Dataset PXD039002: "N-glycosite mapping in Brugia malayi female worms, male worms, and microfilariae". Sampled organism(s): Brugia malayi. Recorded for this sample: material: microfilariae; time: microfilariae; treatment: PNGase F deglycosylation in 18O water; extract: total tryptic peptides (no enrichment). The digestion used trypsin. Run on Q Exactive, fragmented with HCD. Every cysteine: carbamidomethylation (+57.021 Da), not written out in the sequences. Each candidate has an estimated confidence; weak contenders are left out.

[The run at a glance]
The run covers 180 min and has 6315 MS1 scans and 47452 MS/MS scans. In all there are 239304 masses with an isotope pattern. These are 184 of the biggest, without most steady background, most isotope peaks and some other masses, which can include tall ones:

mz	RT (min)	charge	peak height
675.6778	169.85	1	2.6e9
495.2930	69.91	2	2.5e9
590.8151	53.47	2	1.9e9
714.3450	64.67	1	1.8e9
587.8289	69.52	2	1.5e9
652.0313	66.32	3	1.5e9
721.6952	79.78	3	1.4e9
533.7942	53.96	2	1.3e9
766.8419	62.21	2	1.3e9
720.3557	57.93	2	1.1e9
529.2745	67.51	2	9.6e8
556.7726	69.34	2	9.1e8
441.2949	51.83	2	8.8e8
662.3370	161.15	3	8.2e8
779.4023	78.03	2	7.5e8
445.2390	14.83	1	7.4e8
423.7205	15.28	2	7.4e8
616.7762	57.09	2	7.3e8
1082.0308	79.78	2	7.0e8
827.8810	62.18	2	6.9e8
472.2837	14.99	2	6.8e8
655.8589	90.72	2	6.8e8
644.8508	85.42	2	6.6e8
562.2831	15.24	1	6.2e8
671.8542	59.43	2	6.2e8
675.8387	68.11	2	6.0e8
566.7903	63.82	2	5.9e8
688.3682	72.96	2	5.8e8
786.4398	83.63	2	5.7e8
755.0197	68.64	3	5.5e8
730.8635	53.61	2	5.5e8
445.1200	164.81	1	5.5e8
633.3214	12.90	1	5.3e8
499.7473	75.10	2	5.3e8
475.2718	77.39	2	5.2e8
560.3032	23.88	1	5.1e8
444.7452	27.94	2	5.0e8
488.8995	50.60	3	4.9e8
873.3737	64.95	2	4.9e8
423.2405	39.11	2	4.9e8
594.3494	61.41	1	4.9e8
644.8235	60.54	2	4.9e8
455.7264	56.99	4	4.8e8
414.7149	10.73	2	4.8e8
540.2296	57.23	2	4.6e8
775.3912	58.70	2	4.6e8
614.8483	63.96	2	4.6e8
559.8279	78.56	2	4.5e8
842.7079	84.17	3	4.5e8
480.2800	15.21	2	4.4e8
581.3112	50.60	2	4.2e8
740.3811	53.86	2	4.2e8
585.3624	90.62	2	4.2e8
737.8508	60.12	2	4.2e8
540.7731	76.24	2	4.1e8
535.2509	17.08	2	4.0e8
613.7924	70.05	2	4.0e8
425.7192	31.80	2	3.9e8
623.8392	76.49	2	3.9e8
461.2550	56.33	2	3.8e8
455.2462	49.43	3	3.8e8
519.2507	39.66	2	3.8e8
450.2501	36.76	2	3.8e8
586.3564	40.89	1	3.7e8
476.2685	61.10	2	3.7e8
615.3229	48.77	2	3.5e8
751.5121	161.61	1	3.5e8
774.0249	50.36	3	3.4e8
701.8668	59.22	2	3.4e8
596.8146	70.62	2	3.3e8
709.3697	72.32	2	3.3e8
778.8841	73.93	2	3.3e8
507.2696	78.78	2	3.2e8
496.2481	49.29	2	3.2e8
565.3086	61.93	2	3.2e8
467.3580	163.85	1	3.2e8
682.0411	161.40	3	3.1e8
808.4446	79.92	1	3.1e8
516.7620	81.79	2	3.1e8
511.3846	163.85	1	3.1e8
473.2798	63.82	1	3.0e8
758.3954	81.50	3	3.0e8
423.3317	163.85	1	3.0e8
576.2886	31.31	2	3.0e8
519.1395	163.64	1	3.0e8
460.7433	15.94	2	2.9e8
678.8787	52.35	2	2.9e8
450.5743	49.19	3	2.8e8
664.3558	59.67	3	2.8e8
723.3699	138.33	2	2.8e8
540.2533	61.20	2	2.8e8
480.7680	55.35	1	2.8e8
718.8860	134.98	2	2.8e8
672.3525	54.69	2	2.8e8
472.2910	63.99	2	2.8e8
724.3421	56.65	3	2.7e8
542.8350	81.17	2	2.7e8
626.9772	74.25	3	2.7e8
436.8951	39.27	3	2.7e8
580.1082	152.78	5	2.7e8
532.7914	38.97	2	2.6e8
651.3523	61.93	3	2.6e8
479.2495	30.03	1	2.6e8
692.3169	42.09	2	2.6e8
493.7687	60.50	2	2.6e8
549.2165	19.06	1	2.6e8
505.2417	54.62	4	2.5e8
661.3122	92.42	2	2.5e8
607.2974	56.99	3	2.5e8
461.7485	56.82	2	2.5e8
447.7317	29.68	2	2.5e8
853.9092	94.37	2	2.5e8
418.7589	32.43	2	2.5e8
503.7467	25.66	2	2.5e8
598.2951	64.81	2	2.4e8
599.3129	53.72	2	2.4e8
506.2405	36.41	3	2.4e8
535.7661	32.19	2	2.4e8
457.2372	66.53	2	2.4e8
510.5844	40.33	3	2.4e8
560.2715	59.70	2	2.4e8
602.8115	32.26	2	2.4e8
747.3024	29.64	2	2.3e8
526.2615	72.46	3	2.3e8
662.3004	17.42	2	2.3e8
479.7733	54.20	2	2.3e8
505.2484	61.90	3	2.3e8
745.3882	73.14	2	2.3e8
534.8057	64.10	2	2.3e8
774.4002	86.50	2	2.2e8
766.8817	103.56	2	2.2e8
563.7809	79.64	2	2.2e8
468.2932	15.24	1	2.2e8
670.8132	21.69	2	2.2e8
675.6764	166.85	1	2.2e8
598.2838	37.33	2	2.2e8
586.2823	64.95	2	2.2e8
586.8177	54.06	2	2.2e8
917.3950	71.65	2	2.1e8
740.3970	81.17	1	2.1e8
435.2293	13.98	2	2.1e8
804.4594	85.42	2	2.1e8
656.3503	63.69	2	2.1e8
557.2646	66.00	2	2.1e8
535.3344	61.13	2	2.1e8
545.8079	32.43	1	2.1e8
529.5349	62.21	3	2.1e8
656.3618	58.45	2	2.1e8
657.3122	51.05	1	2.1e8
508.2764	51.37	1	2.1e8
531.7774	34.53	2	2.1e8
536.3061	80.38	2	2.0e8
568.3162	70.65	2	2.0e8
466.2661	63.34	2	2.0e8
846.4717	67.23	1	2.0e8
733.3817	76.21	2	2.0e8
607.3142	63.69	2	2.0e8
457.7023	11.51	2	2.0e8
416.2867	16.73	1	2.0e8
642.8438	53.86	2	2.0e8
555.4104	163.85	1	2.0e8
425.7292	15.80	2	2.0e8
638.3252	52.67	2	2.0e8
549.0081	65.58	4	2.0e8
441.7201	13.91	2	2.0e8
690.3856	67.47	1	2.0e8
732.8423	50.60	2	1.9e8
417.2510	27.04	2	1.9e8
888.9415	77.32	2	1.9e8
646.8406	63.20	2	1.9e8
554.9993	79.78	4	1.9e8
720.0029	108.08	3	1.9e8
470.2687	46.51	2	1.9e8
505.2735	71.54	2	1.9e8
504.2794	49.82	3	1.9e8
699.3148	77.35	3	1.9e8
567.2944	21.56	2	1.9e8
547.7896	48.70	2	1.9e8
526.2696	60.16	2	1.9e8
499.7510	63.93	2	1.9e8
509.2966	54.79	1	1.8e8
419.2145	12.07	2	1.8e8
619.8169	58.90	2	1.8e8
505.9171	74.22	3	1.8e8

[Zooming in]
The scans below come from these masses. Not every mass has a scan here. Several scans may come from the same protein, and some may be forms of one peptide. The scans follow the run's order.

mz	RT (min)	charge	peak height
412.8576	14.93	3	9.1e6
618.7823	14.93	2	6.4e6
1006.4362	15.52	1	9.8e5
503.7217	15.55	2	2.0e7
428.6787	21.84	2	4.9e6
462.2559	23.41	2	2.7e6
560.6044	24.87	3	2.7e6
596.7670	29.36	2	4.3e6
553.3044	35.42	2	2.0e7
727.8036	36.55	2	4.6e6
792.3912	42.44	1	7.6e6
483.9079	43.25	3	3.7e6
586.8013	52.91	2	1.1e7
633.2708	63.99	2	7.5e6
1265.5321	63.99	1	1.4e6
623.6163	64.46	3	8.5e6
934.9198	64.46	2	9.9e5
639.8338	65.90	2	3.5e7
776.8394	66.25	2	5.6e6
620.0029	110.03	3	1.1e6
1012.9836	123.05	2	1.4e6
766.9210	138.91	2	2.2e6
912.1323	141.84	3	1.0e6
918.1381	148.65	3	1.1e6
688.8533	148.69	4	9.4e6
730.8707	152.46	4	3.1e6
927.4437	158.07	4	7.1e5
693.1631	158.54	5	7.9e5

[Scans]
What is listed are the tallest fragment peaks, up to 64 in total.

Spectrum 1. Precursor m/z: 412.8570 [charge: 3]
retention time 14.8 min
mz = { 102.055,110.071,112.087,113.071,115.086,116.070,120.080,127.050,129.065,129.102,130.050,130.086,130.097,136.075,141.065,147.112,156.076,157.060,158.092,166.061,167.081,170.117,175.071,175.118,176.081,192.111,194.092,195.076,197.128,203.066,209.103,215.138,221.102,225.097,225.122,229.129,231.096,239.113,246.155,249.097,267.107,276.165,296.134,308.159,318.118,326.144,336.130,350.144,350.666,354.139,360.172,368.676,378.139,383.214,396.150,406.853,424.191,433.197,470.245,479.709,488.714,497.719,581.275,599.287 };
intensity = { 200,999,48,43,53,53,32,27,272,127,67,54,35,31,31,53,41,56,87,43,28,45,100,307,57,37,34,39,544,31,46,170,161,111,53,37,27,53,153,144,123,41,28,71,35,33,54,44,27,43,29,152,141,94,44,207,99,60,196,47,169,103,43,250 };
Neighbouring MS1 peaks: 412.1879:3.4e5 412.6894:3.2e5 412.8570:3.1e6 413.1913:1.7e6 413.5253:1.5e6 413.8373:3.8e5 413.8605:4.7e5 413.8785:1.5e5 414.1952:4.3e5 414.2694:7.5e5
Best candidate: EIEEHESHAR
Match probability: 0.99
Peak assignments: 102.055: a1, 110.071: imm(H), 112.087: imm(R-17), 158.092: y1-17, 175.118: y1, 192.111: y3(2+), 209.103: int. HA, 215.138: a2, 225.097: int. SH, 225.122: b2-18, 229.129: y2-17, 239.113: int. EH-28, 246.155: y2, 249.097: int. EH-18, 267.107: int. EH, 296.134: int. SHA, 336.130: int. HES-18, 354.139: int. HES, 368.676: y6(2+), 378.139: int. EEH-18, 383.214: y3, 396.150: int. EEH, 406.853: p-18(3+), 424.191: y7-18(2+), 433.197: y7(2+), 470.245: y4, 488.714: y8-18(2+), 497.719: y8(2+), 581.275: y5-18, 599.287: y5

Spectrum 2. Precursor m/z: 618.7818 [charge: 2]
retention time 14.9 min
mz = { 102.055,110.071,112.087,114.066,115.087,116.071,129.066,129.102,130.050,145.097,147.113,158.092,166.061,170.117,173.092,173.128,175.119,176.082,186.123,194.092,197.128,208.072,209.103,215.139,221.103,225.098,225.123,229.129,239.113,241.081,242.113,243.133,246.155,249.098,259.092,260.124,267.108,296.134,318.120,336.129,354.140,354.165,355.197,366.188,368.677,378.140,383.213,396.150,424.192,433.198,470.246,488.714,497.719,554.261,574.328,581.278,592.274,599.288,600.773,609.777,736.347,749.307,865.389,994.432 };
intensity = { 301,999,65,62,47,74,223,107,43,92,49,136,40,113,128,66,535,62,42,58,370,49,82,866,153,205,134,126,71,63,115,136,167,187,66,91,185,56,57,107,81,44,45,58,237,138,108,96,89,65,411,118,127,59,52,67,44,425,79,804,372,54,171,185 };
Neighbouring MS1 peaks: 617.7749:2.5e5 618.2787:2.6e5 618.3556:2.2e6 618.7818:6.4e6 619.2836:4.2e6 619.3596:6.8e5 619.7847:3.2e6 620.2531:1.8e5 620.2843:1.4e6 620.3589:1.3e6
The same neutral mass as scan 1, at another charge and at about the same time. Shared peaks include scan 1's y1, y2, y3, y4, y5, y6(2+), y7(2+) and y8(2+).
Best candidate: EIEEHESHAR
Match probability: 0.99
Peak assignments: 102.055: a1, 110.071: imm(H), 112.087: imm(R-17), 158.092: y1-17, 175.119: y1, 209.103: int. HA, 215.139: a2, 225.098: int. SH, 225.123: b2-18, 229.129: y2-17, 239.113: int. EH-28, 241.081: int. EE-18, 243.133: b2, 246.155: y2, 249.098: int. EH-18, 259.092: int. EE, 267.108: int. EH, 296.134: int. SHA, 336.129: int. HES-18, 354.140: int. HES, 354.165: b3-18, 366.188: y3-17, 368.677: y6(2+), 378.140: int. EEH-18, 383.213: y3, 396.150: int. EEH, 424.192: y7-18(2+), 433.198: y7(2+), 470.246: y4, 488.714: y8-18(2+), 497.719: y8(2+), 554.261: y9(2+), 581.278: y5-18, 599.288: y5, 609.777: p-18(2+), 736.347: y6, 749.307: b6-18, 865.389: y7, 994.432: y8

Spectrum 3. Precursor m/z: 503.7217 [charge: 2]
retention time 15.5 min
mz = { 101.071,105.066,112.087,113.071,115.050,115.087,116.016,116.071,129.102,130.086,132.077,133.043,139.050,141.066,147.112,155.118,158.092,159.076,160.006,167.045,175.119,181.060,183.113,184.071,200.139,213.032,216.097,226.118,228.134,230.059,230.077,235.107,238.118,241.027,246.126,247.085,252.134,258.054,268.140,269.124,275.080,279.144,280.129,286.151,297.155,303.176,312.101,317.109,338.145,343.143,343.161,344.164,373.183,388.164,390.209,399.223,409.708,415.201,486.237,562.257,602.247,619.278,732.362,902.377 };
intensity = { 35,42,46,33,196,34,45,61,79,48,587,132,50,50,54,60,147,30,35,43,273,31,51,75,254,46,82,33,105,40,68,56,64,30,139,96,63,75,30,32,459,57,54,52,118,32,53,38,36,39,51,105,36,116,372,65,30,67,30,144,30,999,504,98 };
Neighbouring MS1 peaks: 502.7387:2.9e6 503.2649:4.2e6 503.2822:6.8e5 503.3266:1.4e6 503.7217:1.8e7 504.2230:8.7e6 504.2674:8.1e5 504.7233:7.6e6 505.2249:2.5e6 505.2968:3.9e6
Best candidate: NCIGGDSQR
Match probability: 0.99
Peak assignments: 101.071: imm(Q), 112.087: imm(R-17), 115.050: int. GG, 133.043: imm(C(cam)), 158.092: y1-17, 175.119: y1, 216.097: int. SQ, 228.134: int. IGG, 230.077: int. GGD, 247.085: a2, 258.054: b2-17, 275.080: b2, 286.151: y2-17, 303.176: y2, 317.109: int. GGDS, 343.161: int. IGGD, 373.183: y3-17, 388.164: b3, 390.209: y3, 562.257: y5, 602.247: y6-17, 619.278: y6, 732.362: y7

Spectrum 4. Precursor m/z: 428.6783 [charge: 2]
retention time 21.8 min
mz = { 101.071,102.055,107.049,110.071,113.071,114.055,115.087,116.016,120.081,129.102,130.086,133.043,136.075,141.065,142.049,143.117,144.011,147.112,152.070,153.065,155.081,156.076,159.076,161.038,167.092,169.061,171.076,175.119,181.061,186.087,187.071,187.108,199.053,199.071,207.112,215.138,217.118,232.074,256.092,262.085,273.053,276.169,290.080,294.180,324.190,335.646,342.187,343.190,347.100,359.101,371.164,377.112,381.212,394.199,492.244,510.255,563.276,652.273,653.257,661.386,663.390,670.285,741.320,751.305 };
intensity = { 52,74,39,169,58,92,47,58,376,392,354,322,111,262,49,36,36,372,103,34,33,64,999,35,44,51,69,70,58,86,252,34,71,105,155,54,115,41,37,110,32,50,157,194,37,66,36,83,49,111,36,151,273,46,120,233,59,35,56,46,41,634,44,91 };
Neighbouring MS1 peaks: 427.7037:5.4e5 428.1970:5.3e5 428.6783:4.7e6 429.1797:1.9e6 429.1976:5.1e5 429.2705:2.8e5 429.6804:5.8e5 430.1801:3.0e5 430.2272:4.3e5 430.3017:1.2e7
Best candidate: DACESFK
Match probability: 0.99
Peak assignments: 102.055: imm(E), 120.081: imm(F), 129.102: y1-18, 130.086: y1-17, 133.043: imm(C(cam)), 147.112: y1, 159.076: a2, 169.061: b2-18, 187.071: b2, 232.074: int. AC, 262.085: int. CE-28, 276.169: y2-18, 290.080: int. CE, 294.180: y2, 335.646: y5(2+), 347.100: b3, 359.101: int. CES-18, 371.164: y6(2+), 377.112: int. CES, 381.212: y3, 492.244: y4-18, 510.255: y4, 652.273: y5-18, 653.257: y5-17, 670.285: y5, 741.320: y6

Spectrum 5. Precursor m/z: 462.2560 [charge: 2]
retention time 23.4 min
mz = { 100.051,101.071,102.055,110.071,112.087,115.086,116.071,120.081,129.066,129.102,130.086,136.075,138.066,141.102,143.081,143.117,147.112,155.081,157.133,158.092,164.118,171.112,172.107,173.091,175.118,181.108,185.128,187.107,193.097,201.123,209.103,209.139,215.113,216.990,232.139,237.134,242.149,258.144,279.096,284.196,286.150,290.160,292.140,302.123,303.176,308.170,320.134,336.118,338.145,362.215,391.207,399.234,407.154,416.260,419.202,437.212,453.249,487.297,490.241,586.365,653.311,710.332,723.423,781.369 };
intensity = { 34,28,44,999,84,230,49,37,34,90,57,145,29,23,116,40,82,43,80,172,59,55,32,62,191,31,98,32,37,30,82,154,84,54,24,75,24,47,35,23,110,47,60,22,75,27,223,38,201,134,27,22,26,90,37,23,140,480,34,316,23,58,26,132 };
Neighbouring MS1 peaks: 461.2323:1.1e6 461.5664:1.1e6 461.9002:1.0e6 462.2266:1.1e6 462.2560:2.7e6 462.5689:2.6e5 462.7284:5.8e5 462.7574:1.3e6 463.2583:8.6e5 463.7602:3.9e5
Best candidate: EAHVAIAGR
Match probability: 0.99
Peak assignments: 101.071: int. AG-28, 102.055: a1, 110.071: imm(H), 112.087: imm(R-17), 129.066: int. AG, 143.117: int. VA-28, 157.133: int. AI-28, 158.092: y1-17, 171.112: int. VA, 173.091: a2, 175.118: y1, 181.108: int. AH-28, 185.128: int. AI, 209.103: int. AH, 209.139: int. HV-28, 215.113: y2-17, 232.139: y2, 237.134: int. HV, 242.149: int. IAG, 284.196: int. VAI, 286.150: y3-17, 303.176: y3, 308.170: int. AHV, 320.134: b3-18, 338.145: b3, 362.215: y7(2+), 399.234: y4-17, 416.260: y4, 419.202: b4-18, 437.212: b4, 453.249: p-18(2+), 487.297: y5, 490.241: b5-18, 586.365: y6, 723.423: y7

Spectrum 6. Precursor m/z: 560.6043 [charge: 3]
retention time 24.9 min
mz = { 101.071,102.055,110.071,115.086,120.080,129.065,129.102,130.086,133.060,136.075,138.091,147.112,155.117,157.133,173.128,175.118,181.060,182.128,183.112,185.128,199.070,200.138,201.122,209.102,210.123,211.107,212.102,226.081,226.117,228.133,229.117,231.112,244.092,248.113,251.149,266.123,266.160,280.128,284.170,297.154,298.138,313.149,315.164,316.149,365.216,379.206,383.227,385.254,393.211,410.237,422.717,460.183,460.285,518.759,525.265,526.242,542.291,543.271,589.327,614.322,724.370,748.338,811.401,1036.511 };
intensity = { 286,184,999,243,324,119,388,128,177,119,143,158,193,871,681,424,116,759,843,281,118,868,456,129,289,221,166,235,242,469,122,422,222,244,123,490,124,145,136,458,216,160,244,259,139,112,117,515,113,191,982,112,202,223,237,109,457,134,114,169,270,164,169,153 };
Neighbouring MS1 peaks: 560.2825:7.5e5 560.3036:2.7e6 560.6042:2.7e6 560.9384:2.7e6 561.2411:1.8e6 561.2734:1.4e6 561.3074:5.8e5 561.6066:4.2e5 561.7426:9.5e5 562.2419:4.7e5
Best candidate: ALENESPQSPNASAHK
Match probability: 0.90
Peak assignments: 101.071: imm(Q), 102.055: imm(E), 110.071: imm(H), 129.102: y1-18, 130.086: y1-17, 147.112: y1, 157.133: a2, 185.128: b2, 266.160: y2-18, 284.170: y2, 518.759: y10(2+), 724.370: y7, 748.338: y14(2+), 811.401: y8, 1036.511: y10

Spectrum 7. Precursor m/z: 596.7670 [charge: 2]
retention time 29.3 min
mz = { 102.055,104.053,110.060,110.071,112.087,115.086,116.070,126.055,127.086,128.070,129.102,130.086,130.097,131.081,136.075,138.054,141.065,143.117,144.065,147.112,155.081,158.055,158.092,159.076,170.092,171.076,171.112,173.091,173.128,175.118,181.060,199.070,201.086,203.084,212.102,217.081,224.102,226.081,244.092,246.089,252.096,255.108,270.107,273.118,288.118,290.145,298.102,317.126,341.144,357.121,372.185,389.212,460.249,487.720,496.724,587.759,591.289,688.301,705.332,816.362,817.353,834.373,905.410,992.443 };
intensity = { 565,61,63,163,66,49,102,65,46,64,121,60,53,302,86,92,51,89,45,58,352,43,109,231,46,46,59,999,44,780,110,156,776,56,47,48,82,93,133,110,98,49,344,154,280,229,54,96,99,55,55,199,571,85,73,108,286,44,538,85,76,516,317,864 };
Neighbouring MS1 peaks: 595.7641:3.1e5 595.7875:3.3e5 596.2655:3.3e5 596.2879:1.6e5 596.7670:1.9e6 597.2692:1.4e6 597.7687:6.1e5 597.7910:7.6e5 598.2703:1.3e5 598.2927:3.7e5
Best candidate: AESAENMAVDR
Match probability: 0.99
Peak assignments: 102.055: imm(E), 104.053: imm(M), 112.087: imm(R-17), 131.081: int. SA-28, 141.065: int. SA-18, 143.117: int. AV-28, 158.092: y1-17, 159.076: int. SA, 171.112: int. AV, 173.091: a2, 175.118: y1, 199.070: int. ES-18, 201.086: b2, 203.084: int. MA, 217.081: int. ES, 226.081: int. EN-18, 244.092: int. EN, 246.089: int. NM, 270.107: b3-18, 273.118: y2-17, 288.118: b3, 290.145: y2, 317.126: int. NMA, 341.144: b4-18, 372.185: y3-17, 389.212: y3, 460.249: y4, 487.720: y9-18(2+), 496.724: y9(2+), 587.759: p-18(2+), 591.289: y5, 688.301: y6-17, 705.332: y6, 816.362: y7-18, 817.353: y7-17, 834.373: y7, 905.410: y8, 992.443: y9

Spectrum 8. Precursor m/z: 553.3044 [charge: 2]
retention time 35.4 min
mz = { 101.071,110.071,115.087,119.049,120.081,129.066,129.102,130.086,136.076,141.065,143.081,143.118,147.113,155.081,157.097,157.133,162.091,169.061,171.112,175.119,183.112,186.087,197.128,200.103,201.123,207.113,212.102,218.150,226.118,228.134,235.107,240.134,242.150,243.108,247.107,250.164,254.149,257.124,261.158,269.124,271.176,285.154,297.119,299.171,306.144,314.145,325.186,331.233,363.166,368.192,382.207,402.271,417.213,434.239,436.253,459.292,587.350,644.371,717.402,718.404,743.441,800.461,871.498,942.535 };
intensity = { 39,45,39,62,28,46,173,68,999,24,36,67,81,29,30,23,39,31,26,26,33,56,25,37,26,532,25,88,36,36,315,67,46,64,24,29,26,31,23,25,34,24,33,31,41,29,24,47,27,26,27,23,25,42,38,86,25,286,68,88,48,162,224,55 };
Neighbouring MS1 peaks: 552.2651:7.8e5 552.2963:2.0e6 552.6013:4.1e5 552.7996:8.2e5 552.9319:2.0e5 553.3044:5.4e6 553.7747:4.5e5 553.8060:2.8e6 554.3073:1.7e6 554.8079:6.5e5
Best candidate: YAAGVGQGALAK
Match probability: 0.99
Peak assignments: 101.071: imm(Q), 115.087: int. AA-28, 129.066: int. AG, 129.102: y1-18, 130.086: y1-17, 136.076: imm(Y), 143.081: int. AA, 147.113: y1, 157.097: int. GV, 186.087: int. GQ, 200.103: int. AAG, 201.123: y2-17, 207.113: a2, 218.150: y2, 228.134: int. AGV, 235.107: b2, 242.150: int. GAL, 243.108: int. GQG, 257.124: int. QGA, 285.154: int. VGQ, 299.171: int. AAGV, 306.144: b3, 314.145: int. GQGA, 331.233: y3, 363.166: b4, 402.271: y4, 436.253: y10(2+), 459.292: y5, 587.350: y6, 644.371: y7, 743.441: y8, 800.461: y9, 871.498: y10, 942.535: y11

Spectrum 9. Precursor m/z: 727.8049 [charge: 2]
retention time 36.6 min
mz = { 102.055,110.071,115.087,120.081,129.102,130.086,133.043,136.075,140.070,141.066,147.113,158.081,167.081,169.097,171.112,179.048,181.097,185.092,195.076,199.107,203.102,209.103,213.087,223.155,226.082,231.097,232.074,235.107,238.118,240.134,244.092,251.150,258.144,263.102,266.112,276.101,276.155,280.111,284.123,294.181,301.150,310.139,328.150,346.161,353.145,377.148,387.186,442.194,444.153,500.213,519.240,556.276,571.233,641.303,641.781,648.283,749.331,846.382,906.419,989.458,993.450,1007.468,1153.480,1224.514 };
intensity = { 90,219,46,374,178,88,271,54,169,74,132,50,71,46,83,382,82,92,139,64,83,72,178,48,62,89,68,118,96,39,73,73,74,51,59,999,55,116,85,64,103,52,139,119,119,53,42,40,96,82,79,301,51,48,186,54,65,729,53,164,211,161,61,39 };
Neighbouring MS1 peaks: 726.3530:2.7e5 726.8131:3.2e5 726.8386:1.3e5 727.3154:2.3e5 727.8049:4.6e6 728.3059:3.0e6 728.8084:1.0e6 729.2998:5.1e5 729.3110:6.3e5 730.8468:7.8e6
Best candidate: ETACFPTENEEK
Match probability: 0.90
Peak assignments: 102.055: a1, 120.081: imm(F), 129.102: y1-18, 130.086: y1-17, 133.043: imm(C(cam)), 147.113: y1, 203.102: a2, 213.087: b2-18, 231.097: b2, 258.144: y2-18, 276.155: y2, 284.123: b3-18, 310.139: int. PTE-18, 328.150: int. PTE, 387.186: y3-18, 442.194: int. PTEN, 444.153: b4-18, 519.240: y4, 571.233: int. PTENE, 648.283: y5, 749.331: y6, 846.382: y7, 993.450: y8, 1153.480: y9, 1224.514: y10

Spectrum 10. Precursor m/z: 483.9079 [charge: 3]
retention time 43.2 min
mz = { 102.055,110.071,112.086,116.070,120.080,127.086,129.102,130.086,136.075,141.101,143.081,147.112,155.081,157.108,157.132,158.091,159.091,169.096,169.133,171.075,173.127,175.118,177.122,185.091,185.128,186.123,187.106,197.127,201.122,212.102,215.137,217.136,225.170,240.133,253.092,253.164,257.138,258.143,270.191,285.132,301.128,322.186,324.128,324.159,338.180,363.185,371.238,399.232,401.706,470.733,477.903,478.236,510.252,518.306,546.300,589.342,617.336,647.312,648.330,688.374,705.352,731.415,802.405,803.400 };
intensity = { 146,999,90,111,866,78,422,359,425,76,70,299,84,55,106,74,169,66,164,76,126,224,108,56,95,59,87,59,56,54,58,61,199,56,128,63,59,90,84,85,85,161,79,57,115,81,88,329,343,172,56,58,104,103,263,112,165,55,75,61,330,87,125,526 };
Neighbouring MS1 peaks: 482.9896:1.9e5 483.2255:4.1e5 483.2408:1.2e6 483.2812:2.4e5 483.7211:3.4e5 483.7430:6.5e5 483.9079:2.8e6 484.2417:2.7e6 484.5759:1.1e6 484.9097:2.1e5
Best candidate: RLEFAADHFSEK
Match probability: 0.99
Peak assignments: 102.055: imm(E), 110.071: imm(H), 112.086: imm(R-17), 120.080: imm(F), 127.086: b2-17(2+), 129.102: y1-18, 130.086: y1-17, 143.081: int. AA, 147.112: y1, 253.092: int. DH, 253.164: b2-17, 257.138: int. HF-28, 258.143: y2-18, 270.191: b2, 285.132: int. HF, 324.128: int. ADH, 324.159: y5(2+), 363.185: y3, 371.238: a3, 399.232: b3, 470.733: b8(2+), 477.903: p-18(3+), 478.236: p-18(3+) iso1, 510.252: y4, 518.306: a4, 546.300: b4, 589.342: a5, 617.336: b5, 647.312: y5, 688.374: b6, 803.400: b7

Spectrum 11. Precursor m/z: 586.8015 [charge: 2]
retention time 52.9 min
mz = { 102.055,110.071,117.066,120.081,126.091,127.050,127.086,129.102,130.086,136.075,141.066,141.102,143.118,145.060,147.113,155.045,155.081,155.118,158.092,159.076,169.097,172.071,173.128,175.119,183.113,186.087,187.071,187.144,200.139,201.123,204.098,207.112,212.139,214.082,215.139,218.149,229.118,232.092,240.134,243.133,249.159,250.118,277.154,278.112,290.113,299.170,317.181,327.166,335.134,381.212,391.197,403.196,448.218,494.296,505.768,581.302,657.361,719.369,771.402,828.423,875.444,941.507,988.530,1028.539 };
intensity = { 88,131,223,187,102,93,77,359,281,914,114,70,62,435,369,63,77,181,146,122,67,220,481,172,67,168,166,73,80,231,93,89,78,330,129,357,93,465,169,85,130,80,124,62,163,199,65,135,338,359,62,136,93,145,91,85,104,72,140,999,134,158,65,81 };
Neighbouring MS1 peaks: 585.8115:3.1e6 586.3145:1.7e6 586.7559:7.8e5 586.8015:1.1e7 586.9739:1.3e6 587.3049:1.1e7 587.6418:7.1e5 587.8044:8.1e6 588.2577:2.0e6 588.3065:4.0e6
Best candidate: SGSLGNYLYAK
Match probability: 0.99
Peak assignments: 117.066: a2, 127.050: b2-18, 129.102: y1-18, 130.086: y1-17, 136.075: imm(Y), 145.060: b2, 147.113: y1, 172.071: int. GN, 200.139: y2-18, 201.123: y2-17, 204.098: a3, 214.082: b3-18, 218.149: y2, 232.092: b3, 249.159: int. YL-28, 250.118: int. NY-28, 277.154: int. YL, 278.112: int. NY, 327.166: b4-18, 335.134: int. GNY, 381.212: y3, 391.197: int. NYL, 448.218: int. LGNY, 494.296: y4, 505.768: y9-18(2+), 657.361: y5, 771.402: y6, 828.423: y7, 941.507: y8, 1028.539: y9

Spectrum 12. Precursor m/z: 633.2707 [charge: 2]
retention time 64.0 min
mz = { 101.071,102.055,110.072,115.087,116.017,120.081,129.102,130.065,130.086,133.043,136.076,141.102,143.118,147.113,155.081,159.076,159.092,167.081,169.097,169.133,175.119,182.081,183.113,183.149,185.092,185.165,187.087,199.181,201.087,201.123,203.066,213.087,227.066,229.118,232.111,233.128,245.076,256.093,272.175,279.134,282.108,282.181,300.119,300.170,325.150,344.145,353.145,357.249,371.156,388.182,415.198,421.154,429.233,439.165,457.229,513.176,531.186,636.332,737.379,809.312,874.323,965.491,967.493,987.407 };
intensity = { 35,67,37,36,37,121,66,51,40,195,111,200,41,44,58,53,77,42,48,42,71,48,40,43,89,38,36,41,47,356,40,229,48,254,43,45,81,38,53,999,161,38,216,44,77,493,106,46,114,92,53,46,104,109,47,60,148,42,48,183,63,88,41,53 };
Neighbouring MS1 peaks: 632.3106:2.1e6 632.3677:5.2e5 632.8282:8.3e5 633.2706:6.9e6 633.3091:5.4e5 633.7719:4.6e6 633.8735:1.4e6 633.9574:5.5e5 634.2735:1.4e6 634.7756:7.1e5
Best candidate: VEDIPDSACPY
Match probability: 0.99
Peak assignments: 102.055: imm(E), 133.043: imm(C(cam)), 136.076: imm(Y), 159.076: int. SA, 182.081: y1, 185.092: int. PD-28, 201.123: a2, 203.066: int. DS, 213.087: int. PD, 227.066: int. ED-18, 229.118: b2, 245.076: int. ED, 279.134: y2, 282.108: int. PDS-18, 300.119: int. PDS, 344.145: b3, 371.156: int. PDSA, 421.154: y3-18, 429.233: a4, 439.165: y3, 457.229: b4, 531.186: int. PDSAC, 809.312: y7, 987.407: b9
Further peaks fit a co-eluting peptide: LWDLTTGTTTR (2+, m/z 632.83): 175.119: y1, 300.170: b2, 415.198: b3, 636.332: y6, 737.379: y7, 965.491: y9

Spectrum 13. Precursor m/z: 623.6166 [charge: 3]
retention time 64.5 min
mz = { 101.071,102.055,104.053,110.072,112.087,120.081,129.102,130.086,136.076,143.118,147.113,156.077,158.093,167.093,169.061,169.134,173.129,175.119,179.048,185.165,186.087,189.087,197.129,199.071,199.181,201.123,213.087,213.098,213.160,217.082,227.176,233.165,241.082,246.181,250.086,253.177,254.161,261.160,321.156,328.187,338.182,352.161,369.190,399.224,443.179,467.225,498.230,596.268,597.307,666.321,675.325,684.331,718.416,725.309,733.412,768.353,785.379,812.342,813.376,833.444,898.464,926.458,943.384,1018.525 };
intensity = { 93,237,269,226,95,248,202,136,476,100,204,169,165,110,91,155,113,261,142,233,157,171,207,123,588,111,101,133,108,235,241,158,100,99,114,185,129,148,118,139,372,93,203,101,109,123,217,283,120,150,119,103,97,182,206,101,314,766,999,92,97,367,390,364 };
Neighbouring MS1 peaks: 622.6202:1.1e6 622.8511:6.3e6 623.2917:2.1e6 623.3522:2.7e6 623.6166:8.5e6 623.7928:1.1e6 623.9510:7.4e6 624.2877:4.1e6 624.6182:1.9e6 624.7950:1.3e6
Best candidate: RPDEVSEIMSEEEYR
Match probability: 0.99
Peak assignments: 102.055: imm(E), 104.053: imm(M), 112.087: imm(R-17), 136.076: imm(Y), 158.093: y1-17, 175.119: y1, 189.087: int. SE-28, 199.071: int. SE-18, 213.087: int. PD, 217.082: int. SE, 254.161: b2, 321.156: y2-17, 338.182: y2, 352.161: b3-17, 369.190: b3, 467.225: y3, 498.230: b4, 596.268: y4, 666.321: b6-18, 684.331: b6, 725.309: y5, 785.379: a7, 812.342: y6, 813.376: b7, 898.464: a8, 926.458: b8, 943.384: y7

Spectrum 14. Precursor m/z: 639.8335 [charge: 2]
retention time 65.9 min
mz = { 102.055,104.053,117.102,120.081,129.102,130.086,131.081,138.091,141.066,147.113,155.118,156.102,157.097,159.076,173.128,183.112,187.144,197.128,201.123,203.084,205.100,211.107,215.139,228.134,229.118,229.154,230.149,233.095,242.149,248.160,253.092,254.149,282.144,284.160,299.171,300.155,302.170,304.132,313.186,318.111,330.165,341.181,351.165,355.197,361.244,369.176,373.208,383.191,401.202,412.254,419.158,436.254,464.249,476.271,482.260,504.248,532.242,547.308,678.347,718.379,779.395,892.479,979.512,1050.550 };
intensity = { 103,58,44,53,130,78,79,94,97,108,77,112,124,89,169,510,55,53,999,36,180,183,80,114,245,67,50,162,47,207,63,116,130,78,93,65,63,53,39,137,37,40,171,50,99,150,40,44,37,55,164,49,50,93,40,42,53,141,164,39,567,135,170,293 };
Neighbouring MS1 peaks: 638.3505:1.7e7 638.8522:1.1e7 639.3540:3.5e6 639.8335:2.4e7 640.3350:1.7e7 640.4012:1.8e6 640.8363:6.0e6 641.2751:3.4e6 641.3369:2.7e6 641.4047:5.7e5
Best candidate: EVASITMADITK
Match probability: 0.99
Peak assignments: 102.055: a1, 104.053: imm(M), 129.102: y1-18, 130.086: y1-17, 131.081: int. AS-28, 141.066: int. AS-18, 147.113: y1, 159.076: int. AS, 187.144: int. IT-28, 197.128: int. IT-18, 201.123: a2, 203.084: int. MA, 205.100: int. TM-28, 211.107: b2-18, 215.139: int. IT, 229.118: b2, 230.149: y2-18, 233.095: int. TM, 248.160: y2, 282.144: b3-18, 284.160: int. SIT-18, 300.155: b3, 302.170: int. SIT, 304.132: int. TMA, 318.111: int. MAD, 330.165: int. DIT, 361.244: y3, 369.176: b4-18, 373.208: int. ASIT, 401.202: int. ADIT, 419.158: int. TMAD, 476.271: y4, 482.260: b5-18, 547.308: y5, 678.347: y6, 779.395: y7, 892.479: y8, 979.512: y9, 1050.550: y10

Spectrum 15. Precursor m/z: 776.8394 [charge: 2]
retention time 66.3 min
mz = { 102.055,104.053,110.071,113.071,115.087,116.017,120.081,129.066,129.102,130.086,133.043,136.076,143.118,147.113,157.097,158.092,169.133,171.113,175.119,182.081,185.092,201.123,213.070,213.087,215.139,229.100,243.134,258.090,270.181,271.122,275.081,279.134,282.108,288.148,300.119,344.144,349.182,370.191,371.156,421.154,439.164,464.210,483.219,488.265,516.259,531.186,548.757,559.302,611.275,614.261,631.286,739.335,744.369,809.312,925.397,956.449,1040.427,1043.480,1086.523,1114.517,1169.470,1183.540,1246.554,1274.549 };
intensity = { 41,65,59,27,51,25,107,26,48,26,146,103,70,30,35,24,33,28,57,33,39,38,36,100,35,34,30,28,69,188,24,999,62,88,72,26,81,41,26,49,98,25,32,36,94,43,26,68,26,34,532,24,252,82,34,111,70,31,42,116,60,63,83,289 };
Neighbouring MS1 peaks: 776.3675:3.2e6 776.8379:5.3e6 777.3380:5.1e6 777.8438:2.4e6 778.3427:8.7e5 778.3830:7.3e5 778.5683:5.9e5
Against scan 12, this peptide measures about 287.14 Da heavier. Recurring here: scan 12's y1, y2, y3 and y7. Shifted by that mass: that scan's b2 to 516.259 (b4 here), b3 to 631.286 (b5 here), b4 to 744.369 (b6 here), b9 to 1274.549 (b11 here).
Best candidate: MRVEDIPDSACPY
Match probability: 0.99
Peak assignments: 102.055: imm(E), 104.053: imm(M), 133.043: imm(C(cam)), 136.076: imm(Y), 182.081: y1, 185.092: int. PD-28, 213.087: int. PD, 258.090: int. CP, 271.122: b2-17, 279.134: y2, 282.108: int. PDS-18, 288.148: b2, 300.119: int. PDS, 344.144: int. VED, 370.191: b3-17, 371.156: int. PDSA, 421.154: y3-18, 439.164: y3, 488.265: a4, 516.259: b4, 531.186: int. PDSAC, 548.757: b10-18(2+), 614.261: b5-17, 631.286: b5, 744.369: b6, 809.312: y7, 956.449: b8, 1043.480: b9, 1086.523: a10, 1114.517: b10, 1246.554: a11, 1274.549: b11

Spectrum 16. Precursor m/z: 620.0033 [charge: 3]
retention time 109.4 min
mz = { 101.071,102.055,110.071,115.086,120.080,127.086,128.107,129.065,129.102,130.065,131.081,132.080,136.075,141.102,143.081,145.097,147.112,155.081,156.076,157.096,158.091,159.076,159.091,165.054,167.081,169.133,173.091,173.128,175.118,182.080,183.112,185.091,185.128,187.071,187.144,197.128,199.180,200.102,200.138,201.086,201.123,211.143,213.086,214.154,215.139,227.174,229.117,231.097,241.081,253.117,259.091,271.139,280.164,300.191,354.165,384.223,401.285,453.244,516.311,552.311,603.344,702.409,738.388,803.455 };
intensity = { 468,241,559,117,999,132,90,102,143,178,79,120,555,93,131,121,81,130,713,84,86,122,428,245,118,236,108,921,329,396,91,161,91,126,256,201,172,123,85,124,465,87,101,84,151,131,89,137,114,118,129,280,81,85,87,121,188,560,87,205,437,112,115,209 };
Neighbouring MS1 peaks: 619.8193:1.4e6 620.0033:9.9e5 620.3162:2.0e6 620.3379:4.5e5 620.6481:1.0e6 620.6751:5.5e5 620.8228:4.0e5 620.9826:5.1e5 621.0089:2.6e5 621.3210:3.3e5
Best candidate: AAQILATGEAETVSDLLR
Match probability: 0.99
Peak assignments: 101.071: imm(Q), 102.055: imm(E), 115.086: a2, 143.081: b2, 158.091: y1-17, 175.118: y1, 271.139: b3, 384.223: b4, 401.285: y3, 516.311: y4, 603.344: y5, 702.409: y6, 803.455: y7

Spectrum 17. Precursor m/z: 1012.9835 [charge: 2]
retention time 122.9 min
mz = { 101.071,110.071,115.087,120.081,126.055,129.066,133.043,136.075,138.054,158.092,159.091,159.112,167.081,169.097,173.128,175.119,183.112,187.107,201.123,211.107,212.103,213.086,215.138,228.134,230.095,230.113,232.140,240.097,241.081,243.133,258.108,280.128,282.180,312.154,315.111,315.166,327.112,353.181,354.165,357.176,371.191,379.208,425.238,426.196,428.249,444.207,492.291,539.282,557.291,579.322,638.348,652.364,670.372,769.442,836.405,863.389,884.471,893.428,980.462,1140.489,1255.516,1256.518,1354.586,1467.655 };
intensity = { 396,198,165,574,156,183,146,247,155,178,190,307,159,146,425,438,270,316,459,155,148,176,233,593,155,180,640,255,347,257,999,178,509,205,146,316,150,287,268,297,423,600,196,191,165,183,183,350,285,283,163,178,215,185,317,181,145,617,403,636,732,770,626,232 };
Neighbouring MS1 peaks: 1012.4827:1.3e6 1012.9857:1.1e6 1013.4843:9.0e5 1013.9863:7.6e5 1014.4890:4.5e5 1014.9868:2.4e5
Best candidate: unassigned
Some peaks fit a peptide that may have been co-isolated: LSVQELVDCSGPCSLFGR (2+, m/z 1012.48): 175.119: y1, 201.123: b2, 232.140: y2, 379.208: y3, 428.249: b4, 492.291: y4, 557.291: b5, 579.322: y5, 670.372: b6, 769.442: b7, 836.405: y7, 884.471: b8, 893.428: y8, 980.462: y9, 1140.489: y10, 1255.516: y11, 1354.586: y12

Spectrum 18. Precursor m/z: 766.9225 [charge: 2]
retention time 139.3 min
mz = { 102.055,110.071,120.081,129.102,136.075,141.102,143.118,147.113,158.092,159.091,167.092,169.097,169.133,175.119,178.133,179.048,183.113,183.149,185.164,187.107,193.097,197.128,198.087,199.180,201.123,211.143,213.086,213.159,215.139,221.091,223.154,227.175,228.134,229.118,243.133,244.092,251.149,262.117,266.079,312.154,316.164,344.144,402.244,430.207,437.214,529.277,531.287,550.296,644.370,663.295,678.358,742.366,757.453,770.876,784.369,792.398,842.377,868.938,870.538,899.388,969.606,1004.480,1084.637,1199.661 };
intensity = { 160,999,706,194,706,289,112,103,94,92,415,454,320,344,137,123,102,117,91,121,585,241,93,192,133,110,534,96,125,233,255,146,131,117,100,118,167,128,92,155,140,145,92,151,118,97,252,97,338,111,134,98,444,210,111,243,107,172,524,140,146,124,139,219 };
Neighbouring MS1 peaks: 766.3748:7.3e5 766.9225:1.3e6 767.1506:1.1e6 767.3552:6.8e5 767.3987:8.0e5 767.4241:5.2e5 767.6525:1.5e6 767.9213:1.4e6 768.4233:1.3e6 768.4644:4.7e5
Best candidate: GYLDDVILLENLR
Match probability: 0.99
Peak assignments: 102.055: imm(E), 136.075: imm(Y), 158.092: y1-17, 175.119: y1, 193.097: a2, 221.091: b2, 316.164: b3-18, 344.144: int. LDD, 402.244: y3, 531.287: y4, 644.370: y5, 663.295: b6, 757.453: y6, 870.538: y7, 969.606: y8, 1084.637: y9, 1199.661: y10

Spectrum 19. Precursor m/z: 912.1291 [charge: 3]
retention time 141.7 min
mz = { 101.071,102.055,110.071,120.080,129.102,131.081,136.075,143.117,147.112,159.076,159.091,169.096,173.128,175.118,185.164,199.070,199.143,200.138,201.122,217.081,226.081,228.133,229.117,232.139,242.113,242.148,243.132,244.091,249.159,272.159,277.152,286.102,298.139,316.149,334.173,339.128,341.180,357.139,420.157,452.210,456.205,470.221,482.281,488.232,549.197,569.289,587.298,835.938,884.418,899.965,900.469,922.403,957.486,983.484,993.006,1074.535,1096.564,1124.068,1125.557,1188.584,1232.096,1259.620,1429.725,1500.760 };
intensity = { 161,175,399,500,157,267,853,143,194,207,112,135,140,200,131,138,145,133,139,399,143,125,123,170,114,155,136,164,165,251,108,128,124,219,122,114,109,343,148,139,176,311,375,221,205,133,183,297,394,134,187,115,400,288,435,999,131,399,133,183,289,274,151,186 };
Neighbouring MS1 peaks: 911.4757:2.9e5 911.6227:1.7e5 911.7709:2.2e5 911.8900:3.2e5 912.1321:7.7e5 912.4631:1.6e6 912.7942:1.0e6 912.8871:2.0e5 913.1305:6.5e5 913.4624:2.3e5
Best candidate: SAISEVYADQGLAGIYIVSEADHIGR
Match probability: 0.99
Peak assignments: 101.071: imm(Q), 102.055: imm(E), 110.071: imm(H), 131.081: a2, 136.075: imm(Y), 159.076: b2, 173.128: int. IS-28, 175.118: y1, 199.070: int. SE-18, 201.122: int. IS, 217.081: int. SE, 229.117: int. EV, 232.139: y2, 242.148: int. GLA, 244.091: int. DQ, 249.159: int. IY-28, 272.159: b3, 277.152: int. IY, 298.139: int. SEV-18, 316.149: int. SEV, 334.173: int. VYA, 341.180: b4-18, 470.221: b5-18, 482.281: y4, 488.232: b5, 569.289: b6-18, 587.298: b6, 835.938: y16(2+), 884.418: y8, 899.965: y17(2+), 900.469: y17(2+) iso1, 957.486: y18(2+), 983.484: y9, 993.006: y19(2+), 1074.535: y20(2+), 1096.564: y10, 1124.068: y21(2+), 1188.584: y22(2+), 1232.096: y23(2+), 1259.620: y11, 1429.725: y13, 1500.760: y14

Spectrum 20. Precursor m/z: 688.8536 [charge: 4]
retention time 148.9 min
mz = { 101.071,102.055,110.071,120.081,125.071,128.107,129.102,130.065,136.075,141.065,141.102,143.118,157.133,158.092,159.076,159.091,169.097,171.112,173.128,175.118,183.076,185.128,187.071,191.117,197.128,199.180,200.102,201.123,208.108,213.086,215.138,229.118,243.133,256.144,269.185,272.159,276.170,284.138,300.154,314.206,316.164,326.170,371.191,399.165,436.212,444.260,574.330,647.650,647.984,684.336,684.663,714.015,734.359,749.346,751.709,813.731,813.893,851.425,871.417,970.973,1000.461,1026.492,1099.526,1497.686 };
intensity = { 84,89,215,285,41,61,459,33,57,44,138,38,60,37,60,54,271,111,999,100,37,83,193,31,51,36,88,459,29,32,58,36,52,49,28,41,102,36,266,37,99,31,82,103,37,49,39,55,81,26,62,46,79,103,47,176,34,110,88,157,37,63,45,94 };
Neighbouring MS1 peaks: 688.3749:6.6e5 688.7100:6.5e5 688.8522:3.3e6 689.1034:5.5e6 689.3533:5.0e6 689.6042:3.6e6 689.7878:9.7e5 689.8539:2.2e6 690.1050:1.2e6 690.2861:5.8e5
Best candidate: SLLGELAQPAFKPWDVEHCNATLR
Match probability: 0.99
Peak assignments: 101.071: imm(Q), 102.055: imm(E), 110.071: imm(H), 120.081: imm(F), 141.102: int. PA-28, 143.118: int. LG-28, 157.133: int. LA-28, 158.092: y1-17, 159.076: int. GE-28, 159.091: imm(W), 169.097: int. PA, 171.112: int. LG, 173.128: a2, 175.118: y1, 185.128: int. LA, 187.071: int. GE, 197.128: int. TL-18, 200.102: int. AQ, 201.123: b2, 215.138: int. TL, 229.118: int. VE, 243.133: int. EL, 256.144: int. PW-28, 276.170: int. FK, 284.138: int. PW, 300.154: int. LGE, 314.206: b3, 316.164: int. PAF, 371.191: int. GELA, 399.165: int. PWD, 436.212: y7(2+), 444.260: int. PAFK, 574.330: y5, 647.650: y16(3+), 647.984: y16(3+) iso1, 714.015: y18(3+), 734.359: y6, 749.346: y12(2+), 751.709: y19(3+), 813.731: y21(3+), 851.425: y22(3+), 871.417: y7, 970.973: y16(2+), 1000.461: y8, 1026.492: y17-17(2+), 1099.526: y9, 1497.686: y12

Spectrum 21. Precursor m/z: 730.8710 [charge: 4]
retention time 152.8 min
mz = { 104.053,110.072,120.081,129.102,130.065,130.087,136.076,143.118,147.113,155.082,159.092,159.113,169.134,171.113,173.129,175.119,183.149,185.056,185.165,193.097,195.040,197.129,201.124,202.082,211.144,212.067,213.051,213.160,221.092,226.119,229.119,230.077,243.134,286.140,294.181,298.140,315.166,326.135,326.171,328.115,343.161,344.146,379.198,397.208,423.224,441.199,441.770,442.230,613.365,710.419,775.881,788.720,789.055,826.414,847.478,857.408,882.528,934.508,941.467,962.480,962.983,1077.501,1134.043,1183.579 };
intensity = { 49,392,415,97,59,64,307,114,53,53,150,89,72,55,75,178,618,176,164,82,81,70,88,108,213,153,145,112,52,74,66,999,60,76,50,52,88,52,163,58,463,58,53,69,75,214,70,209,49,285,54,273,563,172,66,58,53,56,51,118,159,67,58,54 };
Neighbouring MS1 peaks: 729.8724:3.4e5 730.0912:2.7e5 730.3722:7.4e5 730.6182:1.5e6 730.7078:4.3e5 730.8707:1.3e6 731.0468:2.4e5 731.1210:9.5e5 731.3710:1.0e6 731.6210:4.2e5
Best candidate: DNLVLPIDDPLYSMFNHSHPPVLER via the M+2 peak
Match probability: 0.99
Peak assignments: 104.053: imm(M), 110.072: imm(H), 120.081: imm(F), 136.076: imm(Y), 169.134: int. PV-28, 175.119: y1, 183.149: int. LP-28, 185.165: int. LV-28, 197.129: int. PV, 201.124: int. ID-28, 202.082: a2, 211.144: int. LP, 212.067: b2-18, 213.051: b2-17, 213.160: int. LV, 229.119: int. ID, 230.077: b2, 243.134: int. LE, 294.181: int. PPV, 315.166: a3, 326.135: b3-17, 326.171: int. PID, 328.115: int. DDP, 343.161: b3, 344.146: int. IDD, 441.199: int. PIDD, 442.230: b4, 613.365: y5, 710.419: y6, 775.881: y13(2+), 788.720: y20(3+), 789.055: y20(3+) iso1, 826.414: y21(3+), 847.478: y7, 857.408: y14(2+), 934.508: y8, 962.480: y16(2+), 962.983: y16(2+) iso1, 1077.501: y18(2+), 1134.043: y19(2+)

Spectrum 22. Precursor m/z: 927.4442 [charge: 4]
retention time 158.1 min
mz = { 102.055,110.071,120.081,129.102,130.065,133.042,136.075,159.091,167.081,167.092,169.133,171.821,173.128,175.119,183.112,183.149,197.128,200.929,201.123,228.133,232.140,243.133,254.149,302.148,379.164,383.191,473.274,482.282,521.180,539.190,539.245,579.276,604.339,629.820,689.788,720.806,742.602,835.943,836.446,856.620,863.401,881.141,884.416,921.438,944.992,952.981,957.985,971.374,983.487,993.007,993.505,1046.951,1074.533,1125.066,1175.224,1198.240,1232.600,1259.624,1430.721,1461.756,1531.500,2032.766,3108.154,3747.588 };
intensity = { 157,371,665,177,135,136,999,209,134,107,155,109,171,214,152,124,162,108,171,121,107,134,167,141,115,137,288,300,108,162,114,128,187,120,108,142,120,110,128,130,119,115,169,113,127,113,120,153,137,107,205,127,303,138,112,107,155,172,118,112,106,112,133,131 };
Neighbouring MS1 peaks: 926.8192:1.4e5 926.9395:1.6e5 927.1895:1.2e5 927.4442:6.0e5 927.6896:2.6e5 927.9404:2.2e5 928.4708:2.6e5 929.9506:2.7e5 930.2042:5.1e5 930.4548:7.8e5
Best candidate: ASCGYPFGMSAISEVYADQGLAGIYIVSEADHIGR via the M+2 peak
Match probability: 0.90
Peak assignments: 102.055: imm(E), 110.071: imm(H), 120.081: imm(F), 133.042: imm(C(cam)), 136.075: imm(Y), 175.119: y1, 232.140: y2, 302.148: int. PFG, 482.282: y4, 521.180: b5-18, 539.190: b5, 835.943: y16(2+), 836.446: y16(2+) iso1, 884.416: y8, 971.374: b9, 983.487: y9, 993.007: y19(2+), 993.505: y19(2+) iso1, 1074.533: y20(2+), 1259.624: y11

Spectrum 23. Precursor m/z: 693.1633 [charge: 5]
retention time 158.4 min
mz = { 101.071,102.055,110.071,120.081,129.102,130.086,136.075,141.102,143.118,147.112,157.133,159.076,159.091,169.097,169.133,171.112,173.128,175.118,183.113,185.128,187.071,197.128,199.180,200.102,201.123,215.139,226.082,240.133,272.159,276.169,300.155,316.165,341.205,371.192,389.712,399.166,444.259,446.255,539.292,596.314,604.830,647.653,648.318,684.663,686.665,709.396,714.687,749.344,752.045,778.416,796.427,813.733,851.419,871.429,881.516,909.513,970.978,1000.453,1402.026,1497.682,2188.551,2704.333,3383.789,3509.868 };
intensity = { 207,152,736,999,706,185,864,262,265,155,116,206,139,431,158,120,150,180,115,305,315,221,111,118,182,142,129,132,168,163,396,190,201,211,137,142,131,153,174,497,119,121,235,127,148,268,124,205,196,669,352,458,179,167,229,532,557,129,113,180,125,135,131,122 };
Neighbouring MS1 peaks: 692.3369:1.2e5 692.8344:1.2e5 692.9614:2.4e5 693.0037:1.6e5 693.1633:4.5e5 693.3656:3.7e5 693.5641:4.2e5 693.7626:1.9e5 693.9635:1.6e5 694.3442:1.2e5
Best candidate: DRAPVGLSLLGELAQPAFKPWDVEHCNATLR via the M+1 peak
Match probability: 0.90
Peak assignments: 101.071: imm(Q), 102.055: imm(E), 110.071: imm(H), 120.081: imm(F), 141.102: int. AP-28, 143.118: int. GL-28, 157.133: int. LA-28, 159.076: int. GE-28, 159.091: imm(W), 169.097: int. AP, 169.133: int. PV-28, 171.112: int. GL, 173.128: int. LS-28, 175.118: y1, 183.113: int. LS-18, 185.128: int. LA, 187.071: int. GE, 197.128: int. PV, 200.102: int. AQ, 201.123: int. LS, 215.139: int. TL, 276.169: int. FK, 300.155: int. LGE, 316.165: int. PAF, 371.192: int. GELA, 389.712: b8-18(2+), 399.166: int. PWD, 444.259: int. PAFK, 446.255: b9-18(2+), 539.292: b5, 596.314: b6, 604.830: b12(2+), 647.653: y16(3+), 709.396: b7, 749.344: y12(2+), 778.416: b8-18, 796.427: b8, 813.733: y21(3+), 851.419: y22(3+), 871.429: y7, 881.516: a9, 909.513: b9, 970.978: y16(2+), 1000.453: y8, 1497.682: y12

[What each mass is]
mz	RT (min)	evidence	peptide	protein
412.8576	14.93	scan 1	EIEEHESHAR	bma-mai-2
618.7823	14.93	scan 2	EIEEHESHAR	bma-mai-2
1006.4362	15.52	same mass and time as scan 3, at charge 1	NCIGGDSQR	bma-ucr-2.3
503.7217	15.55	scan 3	NCIGGDSQR	bma-ucr-2.3
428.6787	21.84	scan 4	DACESFK	Bm9285 (A0A1U7F3C2)
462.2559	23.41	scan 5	EAHVAIAGR	bma-ucr-2.3
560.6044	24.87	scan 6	ALENESPQSPNASAHK	Bm9285 (A0A1U7F3C2)
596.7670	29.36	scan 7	AESAENMAVDR	bma-ucr-2.3
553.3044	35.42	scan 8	YAAGVGQGALAK	bma-ucr-2.3
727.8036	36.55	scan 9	ETACFPTENEEK	Bma-fce-1
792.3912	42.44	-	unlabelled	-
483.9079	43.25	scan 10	RLEFAADHFSEK	Bma-fce-1
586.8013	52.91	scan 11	SGSLGNYLYAK	bma-ucr-2.3
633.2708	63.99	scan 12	VEDIPDSACPY	Bm9285 (A0A1U7F3C2)
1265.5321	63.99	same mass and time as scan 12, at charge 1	VEDIPDSACPY	Bm9285 (A0A1U7F3C2)
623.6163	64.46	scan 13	RPDEVSEIMSEEEYR	Bma-fce-1
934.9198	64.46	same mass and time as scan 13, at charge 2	RPDEVSEIMSEEEYR	Bma-fce-1
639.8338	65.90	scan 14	EVASITMADITK	bma-ucr-2.3
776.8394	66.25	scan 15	MRVEDIPDSACPY	Bm9285 (A0A1U7F3C2)
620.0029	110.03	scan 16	AAQILATGEAETVSDLLR	bma-ucr-2.3
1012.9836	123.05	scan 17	unlabelled	-
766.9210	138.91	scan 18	GYLDDVILLENLR	Bm9285 (A0A1U7F3C2)
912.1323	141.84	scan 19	SAISEVYADQGLAGIYIVSEADHIGR	bma-ucr-2.3
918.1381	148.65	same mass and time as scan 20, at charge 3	SLLGELAQPAFKPWDVEHCNATLR	bma-ucr-2.3
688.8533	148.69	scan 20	SLLGELAQPAFKPWDVEHCNATLR	bma-ucr-2.3
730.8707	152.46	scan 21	DNLVLPIDDPLYSMFNHSHPPVLER via the M+2 peak	Bma-fce-1
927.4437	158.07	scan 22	ASCGYPFGMSAISEVYADQGLAGIYIVSEADHIGR via the M+2 peak	bma-ucr-2.3
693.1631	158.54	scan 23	DRAPVGLSLLGELAQPAFKPWDVEHCNATLR via the M+1 peak	bma-ucr-2.3

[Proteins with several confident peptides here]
- Scans 3, 5, 7, 8, 11, 14, 16, 19, 20, 22 and 23: 11 peptides of Bm5980 (bma-ucr-2.3, A0A0H5RZB9). These scans cover residues 76-84, 119-149, 172-182, 254-262, 290-301, 306-340 and 374-414 of its 440 residues.
- Scans 4, 6, 12, 15 and 18: 5 peptides of Bm9285 (Bm9285, A0A1U7F3C2). These scans cover residues 66-78, 128-143, 232-238 and 267-279 of its 279 residues.
- Scans 9, 10, 13 and 21: 4 peptides of CAAX prenyl protease (Bma-fce-1, A0A4E9FFB0). These scans cover residues 33-47, 274-285, 390-401 and 418-442 of its 450 residues.